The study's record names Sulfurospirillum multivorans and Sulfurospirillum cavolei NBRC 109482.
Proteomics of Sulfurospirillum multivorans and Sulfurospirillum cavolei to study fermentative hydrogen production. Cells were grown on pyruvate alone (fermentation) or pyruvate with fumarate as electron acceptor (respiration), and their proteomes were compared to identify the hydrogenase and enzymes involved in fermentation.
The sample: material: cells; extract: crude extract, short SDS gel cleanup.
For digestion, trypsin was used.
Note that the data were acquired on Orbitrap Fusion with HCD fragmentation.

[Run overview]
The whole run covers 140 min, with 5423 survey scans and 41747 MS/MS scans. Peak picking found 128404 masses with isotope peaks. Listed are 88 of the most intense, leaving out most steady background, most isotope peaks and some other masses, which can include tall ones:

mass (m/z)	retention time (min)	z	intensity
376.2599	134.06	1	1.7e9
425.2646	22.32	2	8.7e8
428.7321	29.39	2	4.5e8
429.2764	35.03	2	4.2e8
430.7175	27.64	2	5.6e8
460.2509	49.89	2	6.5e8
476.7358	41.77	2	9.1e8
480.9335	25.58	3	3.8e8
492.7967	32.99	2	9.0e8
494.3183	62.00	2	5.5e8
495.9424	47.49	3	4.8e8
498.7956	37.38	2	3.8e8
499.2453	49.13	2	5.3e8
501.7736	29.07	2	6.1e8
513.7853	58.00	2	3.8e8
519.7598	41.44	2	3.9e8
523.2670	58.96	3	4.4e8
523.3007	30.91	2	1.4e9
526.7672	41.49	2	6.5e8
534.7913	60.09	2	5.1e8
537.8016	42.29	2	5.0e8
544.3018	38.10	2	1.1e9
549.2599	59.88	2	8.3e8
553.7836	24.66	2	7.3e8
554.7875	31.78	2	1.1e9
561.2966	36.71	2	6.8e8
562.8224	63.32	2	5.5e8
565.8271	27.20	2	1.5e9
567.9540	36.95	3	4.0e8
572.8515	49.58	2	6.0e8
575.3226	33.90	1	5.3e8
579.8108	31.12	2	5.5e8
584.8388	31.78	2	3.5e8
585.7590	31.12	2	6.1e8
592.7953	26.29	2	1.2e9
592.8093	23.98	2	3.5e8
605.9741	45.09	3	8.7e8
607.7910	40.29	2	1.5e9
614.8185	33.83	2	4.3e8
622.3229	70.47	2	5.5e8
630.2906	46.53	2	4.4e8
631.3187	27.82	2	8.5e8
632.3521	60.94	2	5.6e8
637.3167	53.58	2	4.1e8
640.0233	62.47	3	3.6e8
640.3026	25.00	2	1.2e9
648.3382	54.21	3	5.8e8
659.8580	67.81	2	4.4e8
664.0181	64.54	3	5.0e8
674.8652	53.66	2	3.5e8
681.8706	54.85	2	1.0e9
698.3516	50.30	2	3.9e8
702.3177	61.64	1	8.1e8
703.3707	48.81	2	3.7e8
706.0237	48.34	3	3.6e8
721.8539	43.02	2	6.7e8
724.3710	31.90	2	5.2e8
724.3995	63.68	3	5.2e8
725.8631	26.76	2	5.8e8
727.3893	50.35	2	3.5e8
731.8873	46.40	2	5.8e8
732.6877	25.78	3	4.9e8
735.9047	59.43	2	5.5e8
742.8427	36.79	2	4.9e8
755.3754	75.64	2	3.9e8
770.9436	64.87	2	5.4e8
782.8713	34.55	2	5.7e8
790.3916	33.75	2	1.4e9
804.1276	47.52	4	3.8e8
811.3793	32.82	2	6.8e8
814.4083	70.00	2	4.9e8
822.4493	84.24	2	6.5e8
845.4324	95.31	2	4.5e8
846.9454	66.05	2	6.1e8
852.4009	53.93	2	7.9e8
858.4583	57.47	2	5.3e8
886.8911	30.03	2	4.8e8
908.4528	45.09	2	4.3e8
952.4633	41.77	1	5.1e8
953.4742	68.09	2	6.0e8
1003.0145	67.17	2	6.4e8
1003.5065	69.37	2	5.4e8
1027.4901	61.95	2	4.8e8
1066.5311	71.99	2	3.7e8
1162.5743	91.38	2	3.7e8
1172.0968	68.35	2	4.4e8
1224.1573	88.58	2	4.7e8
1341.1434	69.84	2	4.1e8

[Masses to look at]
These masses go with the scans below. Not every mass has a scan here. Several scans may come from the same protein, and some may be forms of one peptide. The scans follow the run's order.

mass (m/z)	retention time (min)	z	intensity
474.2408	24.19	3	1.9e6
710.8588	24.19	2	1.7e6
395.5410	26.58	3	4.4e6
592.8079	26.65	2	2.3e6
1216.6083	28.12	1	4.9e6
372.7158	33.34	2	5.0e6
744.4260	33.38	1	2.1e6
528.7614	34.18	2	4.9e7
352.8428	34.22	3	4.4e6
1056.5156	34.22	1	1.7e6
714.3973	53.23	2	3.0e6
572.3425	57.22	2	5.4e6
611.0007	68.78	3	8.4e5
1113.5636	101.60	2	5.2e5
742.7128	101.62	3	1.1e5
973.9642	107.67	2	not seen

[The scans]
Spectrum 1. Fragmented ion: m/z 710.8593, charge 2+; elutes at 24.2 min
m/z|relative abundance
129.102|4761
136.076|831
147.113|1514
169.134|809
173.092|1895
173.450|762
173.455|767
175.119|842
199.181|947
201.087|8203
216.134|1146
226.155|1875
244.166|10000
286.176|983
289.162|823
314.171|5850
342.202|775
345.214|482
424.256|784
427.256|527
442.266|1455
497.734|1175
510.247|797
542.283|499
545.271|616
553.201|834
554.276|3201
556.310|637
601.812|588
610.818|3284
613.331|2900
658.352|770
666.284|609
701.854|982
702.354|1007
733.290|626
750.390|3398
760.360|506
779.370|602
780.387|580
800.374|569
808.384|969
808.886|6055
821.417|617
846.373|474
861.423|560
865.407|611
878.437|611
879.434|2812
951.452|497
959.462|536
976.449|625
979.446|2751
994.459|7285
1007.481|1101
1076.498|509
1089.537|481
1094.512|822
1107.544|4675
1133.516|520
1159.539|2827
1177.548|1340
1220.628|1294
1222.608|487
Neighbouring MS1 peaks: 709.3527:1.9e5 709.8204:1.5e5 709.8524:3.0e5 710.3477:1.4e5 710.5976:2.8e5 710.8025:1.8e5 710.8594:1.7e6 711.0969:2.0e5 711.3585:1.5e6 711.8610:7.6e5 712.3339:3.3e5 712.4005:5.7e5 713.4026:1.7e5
Putative IDs:
1) AEIIDEHGNPTPK | very high, 99%
Annotation:
147.113  y1
244.166  y2
345.214  y3
442.266  y4
556.310  y5
613.331  y6
750.390  y7
879.434  y8
994.459  y9
497.734  y9^2
1107.544  y10
554.276  y10^2
1220.628  y11
610.818  y11^2
201.087  b2
314.171  b3
427.256  b4
542.283  b5
808.384  b7
865.407  b8
979.446  b9
1076.498  b10
1177.548  b11
129.102  y1-18
226.155  y2-18
424.256  y4-18
861.423  y8-18
976.449  y9-18
1089.537  y10-18
545.271  y10-18^2
601.812  y11-18^2
1159.539  b11-18
173.092  a2
286.176  a3
780.387  a7
951.452  a9
701.854  prec-18^2
342.202  int. IID
702.354  prec-18^2 13C

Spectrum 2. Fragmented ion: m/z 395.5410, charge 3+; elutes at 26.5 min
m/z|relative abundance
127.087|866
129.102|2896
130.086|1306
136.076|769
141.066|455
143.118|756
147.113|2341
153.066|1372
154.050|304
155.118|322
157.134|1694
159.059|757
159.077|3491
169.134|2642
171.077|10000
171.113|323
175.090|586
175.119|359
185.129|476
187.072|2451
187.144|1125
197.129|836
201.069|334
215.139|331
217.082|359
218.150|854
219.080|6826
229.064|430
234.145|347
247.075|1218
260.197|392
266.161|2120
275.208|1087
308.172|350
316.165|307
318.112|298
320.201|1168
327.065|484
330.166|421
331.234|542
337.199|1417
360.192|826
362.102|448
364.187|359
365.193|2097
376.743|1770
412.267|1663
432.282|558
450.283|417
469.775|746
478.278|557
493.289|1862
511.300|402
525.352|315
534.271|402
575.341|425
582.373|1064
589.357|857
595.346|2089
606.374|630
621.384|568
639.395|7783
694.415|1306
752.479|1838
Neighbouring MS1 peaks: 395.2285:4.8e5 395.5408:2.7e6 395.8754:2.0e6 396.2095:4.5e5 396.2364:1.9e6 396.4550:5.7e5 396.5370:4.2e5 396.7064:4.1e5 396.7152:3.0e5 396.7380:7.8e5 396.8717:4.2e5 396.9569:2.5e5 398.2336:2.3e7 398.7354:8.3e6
Putative IDs:
1) DMDALGGLHKK | very high, 99%
Annotation:
147.113  y1
275.208  y2
412.267  y3
525.352  y4
582.373  y5
639.395  y6
320.201  y6^2
752.479  y7
376.743  y7^2
469.775  y9^2
247.075  b2
362.102  b3
129.102  y1-18
130.086  y1-17
229.064  b2-18
219.080  a2
308.172  int. GLH
318.112  int. MDA
365.193  int. GGLH

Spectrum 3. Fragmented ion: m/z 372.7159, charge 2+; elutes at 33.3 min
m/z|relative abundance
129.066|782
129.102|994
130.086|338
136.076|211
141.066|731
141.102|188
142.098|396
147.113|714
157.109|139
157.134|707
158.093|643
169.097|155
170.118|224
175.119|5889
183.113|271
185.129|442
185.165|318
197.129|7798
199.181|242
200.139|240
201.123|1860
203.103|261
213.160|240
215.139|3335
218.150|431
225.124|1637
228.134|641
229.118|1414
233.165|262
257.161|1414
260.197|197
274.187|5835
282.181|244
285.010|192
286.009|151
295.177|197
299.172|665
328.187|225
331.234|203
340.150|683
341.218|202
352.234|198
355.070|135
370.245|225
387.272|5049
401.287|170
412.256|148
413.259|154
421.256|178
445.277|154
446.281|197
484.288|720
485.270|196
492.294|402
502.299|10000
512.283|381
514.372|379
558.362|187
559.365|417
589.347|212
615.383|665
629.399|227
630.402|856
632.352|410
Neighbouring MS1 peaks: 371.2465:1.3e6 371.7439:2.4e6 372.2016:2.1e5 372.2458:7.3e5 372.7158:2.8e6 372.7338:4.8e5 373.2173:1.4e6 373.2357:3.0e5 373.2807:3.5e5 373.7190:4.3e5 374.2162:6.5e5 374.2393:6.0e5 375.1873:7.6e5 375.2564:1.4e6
Putative IDs:
1) EIGNIAK | very high, 99%
Annotation:
147.113  y1
218.150  y2
331.234  y3
445.277  y4
502.299  y5
615.383  y6
129.102  y1-18
130.086  y1-17
200.139  y2-18
201.123  y2-17
485.270  y5-17
225.124  b2-18
215.139  a2
299.172  int. NIA

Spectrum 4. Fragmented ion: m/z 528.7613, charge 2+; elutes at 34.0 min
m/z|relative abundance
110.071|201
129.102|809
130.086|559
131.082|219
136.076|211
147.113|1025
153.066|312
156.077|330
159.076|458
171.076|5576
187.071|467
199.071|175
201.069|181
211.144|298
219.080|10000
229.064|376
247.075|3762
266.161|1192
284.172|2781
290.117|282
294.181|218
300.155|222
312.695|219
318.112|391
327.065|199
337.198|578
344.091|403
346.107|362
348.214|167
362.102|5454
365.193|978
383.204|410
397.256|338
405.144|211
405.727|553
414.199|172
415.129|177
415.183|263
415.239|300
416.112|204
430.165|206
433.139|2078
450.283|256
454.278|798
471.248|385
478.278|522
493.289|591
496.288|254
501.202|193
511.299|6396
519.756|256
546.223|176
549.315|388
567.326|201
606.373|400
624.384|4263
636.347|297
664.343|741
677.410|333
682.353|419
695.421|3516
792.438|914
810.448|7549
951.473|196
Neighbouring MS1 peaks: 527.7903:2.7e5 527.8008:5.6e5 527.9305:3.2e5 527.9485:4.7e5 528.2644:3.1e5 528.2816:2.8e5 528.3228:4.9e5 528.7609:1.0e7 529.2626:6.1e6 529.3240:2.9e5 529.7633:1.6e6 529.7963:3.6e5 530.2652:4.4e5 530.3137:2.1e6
Against scan 2, the neutral mass is about 128.09 Da lighter. Shared peaks include that scan's b2, b3 and y1. Shifted by that mass: scan 2's y3 to 284.172 (y2 here), y4 to 397.256 (y3 here), y5 to 454.278 (y4 here), y6 to 511.299 (y5 here), y7 to 624.384 (y6 here).
Putative IDs:
1) DMDALGGLHK | very high, 99%
Annotation:
147.113  y1
284.172  y2
397.256  y3
454.278  y4
511.299  y5
624.384  y6
312.695  y6^2
695.421  y7
348.214  y7^2
810.448  y8
405.727  y8^2
471.248  y9^2
247.075  b2
362.102  b3
433.139  b4
546.223  b5
129.102  y1-18
130.086  y1-17
266.161  y2-18
792.438  y8-18
229.064  b2-18
344.091  b3-18
415.129  b4-18
219.080  a2
405.144  a4
519.756  prec-18^2
159.076  int. DA-28
187.071  int. DA
300.155  int. DAL
318.112  int. MDA
365.193  int. GGLH
110.071  Imm-H

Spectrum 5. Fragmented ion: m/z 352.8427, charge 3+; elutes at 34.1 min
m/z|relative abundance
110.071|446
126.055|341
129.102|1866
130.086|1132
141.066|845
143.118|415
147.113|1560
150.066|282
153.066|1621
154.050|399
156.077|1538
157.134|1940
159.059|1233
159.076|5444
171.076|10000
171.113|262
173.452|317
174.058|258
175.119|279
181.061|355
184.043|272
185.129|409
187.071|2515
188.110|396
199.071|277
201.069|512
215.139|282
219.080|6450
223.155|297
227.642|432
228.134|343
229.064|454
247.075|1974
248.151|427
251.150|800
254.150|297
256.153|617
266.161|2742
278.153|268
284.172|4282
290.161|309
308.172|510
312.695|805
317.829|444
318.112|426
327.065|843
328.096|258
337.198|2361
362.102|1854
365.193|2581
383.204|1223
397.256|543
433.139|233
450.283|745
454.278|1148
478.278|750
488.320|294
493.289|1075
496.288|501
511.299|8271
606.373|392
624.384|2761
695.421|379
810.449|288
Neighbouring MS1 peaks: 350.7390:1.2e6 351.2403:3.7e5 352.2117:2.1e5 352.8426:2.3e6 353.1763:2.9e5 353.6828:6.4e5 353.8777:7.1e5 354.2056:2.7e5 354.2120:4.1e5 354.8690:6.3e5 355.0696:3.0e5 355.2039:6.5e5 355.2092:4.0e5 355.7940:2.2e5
The same neutral mass as scan 4, at another charge and at about the same time. Recurring here: scan 4's y2, y3, y4, y5, y6, y6^2, y7 and y8.
Putative IDs:
1) DMDALGGLHK | very high, 99%
Annotation:
147.113  y1
284.172  y2
397.256  y3
454.278  y4
227.642  y4^2
511.299  y5
256.153  y5^2
624.384  y6
312.695  y6^2
695.421  y7
810.449  y8
247.075  b2
362.102  b3
433.139  b4
129.102  y1-18
130.086  y1-17
266.161  y2-18
229.064  b2-18
219.080  a2
143.118  int. LG-28
157.134  int. AL-28
159.076  int. DA-28
171.113  int. LG
185.129  int. AL
187.071  int. DA
223.155  int. LH-28
228.134  int. LGG
251.150  int. LH
308.172  int. GLH
318.112  int. MDA
365.193  int. GGLH
110.071  Imm-H

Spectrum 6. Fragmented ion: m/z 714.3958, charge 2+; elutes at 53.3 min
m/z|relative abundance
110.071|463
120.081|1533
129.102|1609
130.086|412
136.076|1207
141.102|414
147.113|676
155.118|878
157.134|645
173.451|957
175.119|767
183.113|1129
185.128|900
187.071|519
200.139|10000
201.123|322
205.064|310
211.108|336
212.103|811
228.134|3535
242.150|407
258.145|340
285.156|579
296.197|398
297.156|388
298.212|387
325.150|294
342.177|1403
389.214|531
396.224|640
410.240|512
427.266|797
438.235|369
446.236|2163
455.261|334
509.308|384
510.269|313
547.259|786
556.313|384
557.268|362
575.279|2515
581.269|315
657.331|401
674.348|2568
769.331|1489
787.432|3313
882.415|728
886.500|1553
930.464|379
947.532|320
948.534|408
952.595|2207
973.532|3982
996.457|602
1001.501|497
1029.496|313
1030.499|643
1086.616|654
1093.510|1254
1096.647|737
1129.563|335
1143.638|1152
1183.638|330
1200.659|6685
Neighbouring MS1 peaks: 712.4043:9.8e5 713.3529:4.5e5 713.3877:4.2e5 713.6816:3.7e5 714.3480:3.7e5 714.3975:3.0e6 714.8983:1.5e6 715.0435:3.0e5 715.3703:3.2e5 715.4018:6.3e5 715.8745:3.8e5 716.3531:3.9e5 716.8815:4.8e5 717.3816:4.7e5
Putative IDs:
1) NIGGLSVLVEGNQK | very high, 99%
Annotation:
147.113  y1
389.214  y3
446.236  y4
575.279  y5
674.348  y6
787.432  y7
886.500  y8
973.532  y9
1086.616  y10
1143.638  y11
1200.659  y12
228.134  b2
285.156  b3
342.177  b4
455.261  b5
129.102  y1-18
130.086  y1-17
258.145  y2-17
557.268  y5-18
1183.638  y12-17
211.108  b2-17
325.150  b4-17
438.235  b5-17
200.139  a2
427.266  a5
183.113  int. LS-18
187.071  int. EG
201.123  int. LS

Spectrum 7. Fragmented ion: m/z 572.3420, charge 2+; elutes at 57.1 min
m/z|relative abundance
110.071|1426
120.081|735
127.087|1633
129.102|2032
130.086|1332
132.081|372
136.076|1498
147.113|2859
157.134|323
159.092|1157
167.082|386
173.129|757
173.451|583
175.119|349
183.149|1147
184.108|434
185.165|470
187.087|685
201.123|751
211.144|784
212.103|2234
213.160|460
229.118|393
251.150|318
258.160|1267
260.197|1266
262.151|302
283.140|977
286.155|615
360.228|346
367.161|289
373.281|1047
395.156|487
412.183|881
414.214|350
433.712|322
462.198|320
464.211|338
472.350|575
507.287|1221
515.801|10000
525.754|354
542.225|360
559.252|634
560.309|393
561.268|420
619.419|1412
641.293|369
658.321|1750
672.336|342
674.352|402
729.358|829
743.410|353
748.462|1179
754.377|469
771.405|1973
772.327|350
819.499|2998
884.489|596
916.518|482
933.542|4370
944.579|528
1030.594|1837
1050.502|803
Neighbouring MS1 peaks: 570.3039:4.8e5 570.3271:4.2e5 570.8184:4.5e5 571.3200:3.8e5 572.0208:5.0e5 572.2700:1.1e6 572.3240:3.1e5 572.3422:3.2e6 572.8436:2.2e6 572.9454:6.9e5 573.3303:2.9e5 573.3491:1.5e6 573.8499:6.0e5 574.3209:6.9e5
Putative IDs:
1) IPNAEFVLIK | very high, 99%
Annotation:
147.113  y1
260.197  y2
373.281  y3
472.350  y4
619.419  y5
748.462  y6
819.499  y7
933.542  y8
1030.594  y9
515.801  y9^2
211.144  b2
672.336  b6
771.405  b7
884.489  b8
129.102  y1-18
130.086  y1-17
916.518  y8-17
507.287  y9-17^2
754.377  b7-17
183.149  a2
743.410  a7
184.108  int. PN-28
185.165  int. VL-28
212.103  int. PN
213.160  int. VL
283.140  int. PNA
360.228  int. FVL
412.183  int. PNAE
462.198  int. NAEF
559.252  int. PNAEF
658.321  int. PNAEFV
120.081  Imm-F

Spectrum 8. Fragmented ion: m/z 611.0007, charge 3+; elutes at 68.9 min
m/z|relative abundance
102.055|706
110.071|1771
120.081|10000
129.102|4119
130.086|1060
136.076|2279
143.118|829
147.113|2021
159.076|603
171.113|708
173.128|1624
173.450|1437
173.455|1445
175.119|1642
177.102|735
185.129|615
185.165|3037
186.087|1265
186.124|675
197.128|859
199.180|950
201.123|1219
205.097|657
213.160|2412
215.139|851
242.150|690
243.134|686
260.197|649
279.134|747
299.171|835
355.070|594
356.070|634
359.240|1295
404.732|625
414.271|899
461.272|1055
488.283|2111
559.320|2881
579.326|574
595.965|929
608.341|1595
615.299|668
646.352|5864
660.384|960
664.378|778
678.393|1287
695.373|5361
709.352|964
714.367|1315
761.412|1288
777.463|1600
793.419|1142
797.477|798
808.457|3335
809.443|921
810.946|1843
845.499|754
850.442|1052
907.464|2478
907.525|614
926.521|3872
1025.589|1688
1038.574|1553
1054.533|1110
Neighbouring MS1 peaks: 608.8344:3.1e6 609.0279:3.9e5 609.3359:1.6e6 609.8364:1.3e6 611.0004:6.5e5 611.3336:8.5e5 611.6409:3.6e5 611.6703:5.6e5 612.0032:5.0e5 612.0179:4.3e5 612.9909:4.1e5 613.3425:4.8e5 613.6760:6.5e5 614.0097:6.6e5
Putative IDs:
1) IGAIHSVVFGGFSAEALR | very high, 99%
Annotation:
175.119  y1
359.240  y3
488.283  y4
559.320  y5
646.352  y6
793.419  y7
850.442  y8
907.464  y9
1054.533  y10
171.113  b2
242.150  b3
579.326  b6
678.393  b7
777.463  b8
1038.574  b11
660.384  b7-18
143.118  a2
102.055  Imm-E
110.071  Imm-H
120.081  Imm-F

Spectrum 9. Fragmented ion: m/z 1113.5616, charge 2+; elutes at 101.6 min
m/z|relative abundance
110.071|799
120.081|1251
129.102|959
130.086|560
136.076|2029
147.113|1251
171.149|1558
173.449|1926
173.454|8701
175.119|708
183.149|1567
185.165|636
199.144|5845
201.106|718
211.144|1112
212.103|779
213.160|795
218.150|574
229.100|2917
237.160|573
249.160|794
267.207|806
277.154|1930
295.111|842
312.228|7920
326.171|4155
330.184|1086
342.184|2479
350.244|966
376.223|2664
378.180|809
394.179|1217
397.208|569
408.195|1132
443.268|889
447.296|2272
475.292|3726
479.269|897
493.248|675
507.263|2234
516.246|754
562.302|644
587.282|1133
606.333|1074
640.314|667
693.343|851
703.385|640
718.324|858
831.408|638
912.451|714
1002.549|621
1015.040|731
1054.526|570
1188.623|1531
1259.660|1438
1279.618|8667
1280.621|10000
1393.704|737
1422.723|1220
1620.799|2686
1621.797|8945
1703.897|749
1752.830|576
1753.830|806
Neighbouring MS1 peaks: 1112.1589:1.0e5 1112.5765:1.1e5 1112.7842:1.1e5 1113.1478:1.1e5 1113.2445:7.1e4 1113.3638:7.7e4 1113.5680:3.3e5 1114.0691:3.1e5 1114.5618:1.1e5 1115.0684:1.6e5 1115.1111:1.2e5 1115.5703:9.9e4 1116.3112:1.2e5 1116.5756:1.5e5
Putative IDs:
1) VVLYMPMIPEAAFAMLAC(cam)AK | very high, 99%
Annotation:
147.113  y1
218.150  y2
378.180  y3
562.302  y5
693.343  y6
1279.618  y12
640.314  y12^2
1620.799  y15
199.144  b2
312.228  b3
475.292  b4
606.333  b5
703.385  b6
129.102  y1-18
130.086  y1-17
171.149  a2
447.296  a4
342.184  int. PMI
376.223  int. VLY
408.195  int. LYM
507.263  int. VLYM
516.246  int. PEAAF
587.282  int. PEAAFA
120.081  Imm-F
136.076  Imm-Y
1280.621  y12 13C

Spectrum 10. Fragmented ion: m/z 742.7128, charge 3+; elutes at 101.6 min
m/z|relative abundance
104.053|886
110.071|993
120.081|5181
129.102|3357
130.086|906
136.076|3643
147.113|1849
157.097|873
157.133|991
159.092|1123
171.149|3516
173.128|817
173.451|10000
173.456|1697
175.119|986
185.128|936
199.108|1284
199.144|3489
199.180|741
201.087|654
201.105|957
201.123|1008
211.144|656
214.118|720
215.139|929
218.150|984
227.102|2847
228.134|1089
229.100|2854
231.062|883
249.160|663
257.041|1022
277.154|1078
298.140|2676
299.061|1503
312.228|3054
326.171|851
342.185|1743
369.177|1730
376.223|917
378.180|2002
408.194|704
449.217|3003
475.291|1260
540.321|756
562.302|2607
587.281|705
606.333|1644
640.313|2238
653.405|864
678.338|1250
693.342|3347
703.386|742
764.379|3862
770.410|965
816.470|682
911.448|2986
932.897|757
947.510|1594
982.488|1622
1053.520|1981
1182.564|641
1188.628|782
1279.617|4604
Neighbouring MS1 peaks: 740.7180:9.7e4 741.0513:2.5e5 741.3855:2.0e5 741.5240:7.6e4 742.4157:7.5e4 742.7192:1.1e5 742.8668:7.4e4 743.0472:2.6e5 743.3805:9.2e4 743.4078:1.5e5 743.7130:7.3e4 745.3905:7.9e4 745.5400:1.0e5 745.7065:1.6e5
The same neutral mass as scan 9, at another charge and at about the same time. The peaks in common include scan 9's b6, y1, y2, y3, y5, y6, y12 and y12^2.
Putative IDs:
1) VVLYMPMIPEAAFAMLAC(cam)AK | very high, 99%
Annotation:
147.113  y1
218.150  y2
378.180  y3
449.217  y4
562.302  y5
693.342  y6
764.379  y7
911.448  y8
982.488  y9
1053.520  y10
1182.564  y11
1279.617  y12
640.313  y12^2
199.144  b2
312.228  b3
475.291  b4
606.333  b5
703.386  b6
947.510  b8
129.102  y1-18
130.086  y1-17
201.123  y2-17
171.149  a2
157.133  int. LA-28
185.128  int. LA
199.108  int. PE-28
201.087  int. EA
201.105  int. MP-28
211.144  int. IP
227.102  int. PE
229.100  int. MP
249.160  int. LY-28
277.154  int. LY
298.140  int. PEA
342.185  int. PMI
369.177  int. PEAA
376.223  int. VLY
408.194  int. LYM
587.281  int. PEAAFA
104.053  Imm-M
120.081  Imm-F
136.076  Imm-Y

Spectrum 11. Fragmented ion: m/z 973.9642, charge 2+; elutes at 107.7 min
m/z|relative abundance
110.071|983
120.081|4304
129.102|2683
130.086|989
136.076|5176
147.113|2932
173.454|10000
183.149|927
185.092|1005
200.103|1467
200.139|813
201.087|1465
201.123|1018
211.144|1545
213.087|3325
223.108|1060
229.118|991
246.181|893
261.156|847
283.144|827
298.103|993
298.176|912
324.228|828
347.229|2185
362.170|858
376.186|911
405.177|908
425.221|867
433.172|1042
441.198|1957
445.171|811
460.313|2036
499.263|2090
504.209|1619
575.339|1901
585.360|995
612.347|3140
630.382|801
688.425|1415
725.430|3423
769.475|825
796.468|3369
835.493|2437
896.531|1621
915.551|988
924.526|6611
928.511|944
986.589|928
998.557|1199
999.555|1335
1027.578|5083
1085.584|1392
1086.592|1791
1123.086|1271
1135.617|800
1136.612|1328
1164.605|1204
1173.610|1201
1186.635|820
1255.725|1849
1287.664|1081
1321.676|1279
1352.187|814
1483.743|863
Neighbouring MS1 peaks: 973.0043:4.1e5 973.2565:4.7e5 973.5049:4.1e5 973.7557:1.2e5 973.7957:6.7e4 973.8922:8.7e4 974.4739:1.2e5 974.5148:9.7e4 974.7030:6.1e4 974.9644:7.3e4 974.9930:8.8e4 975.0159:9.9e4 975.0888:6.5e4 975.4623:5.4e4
Putative IDs:
1) EADFYDAFMQVIEQIK | high, 90%
Annotation:
147.113  y1
630.382  y5
1135.617  y9
1321.676  y11
201.087  b2
129.102  y1-18
130.086  y1-17
298.103  b3-18
445.171  b4-18
120.081  Imm-F
136.076  Imm-Y

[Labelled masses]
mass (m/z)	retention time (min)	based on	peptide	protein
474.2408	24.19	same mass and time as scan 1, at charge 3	AEIIDEHGNPTPK	acsA
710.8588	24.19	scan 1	AEIIDEHGNPTPK	acsA
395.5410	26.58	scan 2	DMDALGGLHKK	hyfB
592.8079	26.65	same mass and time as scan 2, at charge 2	DMDALGGLHKK	hyfB
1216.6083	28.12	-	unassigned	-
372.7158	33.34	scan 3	EIGNIAK	acsA
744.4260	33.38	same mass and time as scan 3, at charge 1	EIGNIAK	acsA
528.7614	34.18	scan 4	DMDALGGLHK	hyfB
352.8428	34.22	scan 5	DMDALGGLHK	hyfB
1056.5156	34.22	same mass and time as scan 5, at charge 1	DMDALGGLHK	hyfB
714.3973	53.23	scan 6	NIGGLSVLVEGNQK	Alpha/beta hydrolase fold protein (A0AA86AMI2)
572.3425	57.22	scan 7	IPNAEFVLIK	Alpha/beta hydrolase fold protein (A0AA86AMI2)
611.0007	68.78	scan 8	IGAIHSVVFGGFSAEALR	acsA
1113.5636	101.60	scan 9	VVLYMPMIPEAAFAMLAC(cam)AK	acsA
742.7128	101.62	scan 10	VVLYMPMIPEAAFAMLAC(cam)AK	acsA
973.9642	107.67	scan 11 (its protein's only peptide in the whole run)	EADFYDAFMQVIEQIK	Nuclease, SbcD-like (A0AA86AL22) (rests on one peptide)

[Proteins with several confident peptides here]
- Scans 1, 3, 8, 9 and 10: 4 peptides of Acetyl-coenzyme A synthetase (acsA, A0AA86AMX9). These scans cover residues 132-169, 442-454 and 588-594 of its 648 residues.
- Scans 2, 4 and 5: 2 peptides of Hydrogenase-4 component B, membrane subunit (hyfB, A0AA86E077). These scans cover residues 358-368 of its 646 residues.
- Scans 6 and 7: 2 peptides of Alpha/beta hydrolase fold protein (SMUL_2128, A0AA86AMI2). These scans cover residues 4-17 and 229-238 of its 263 residues.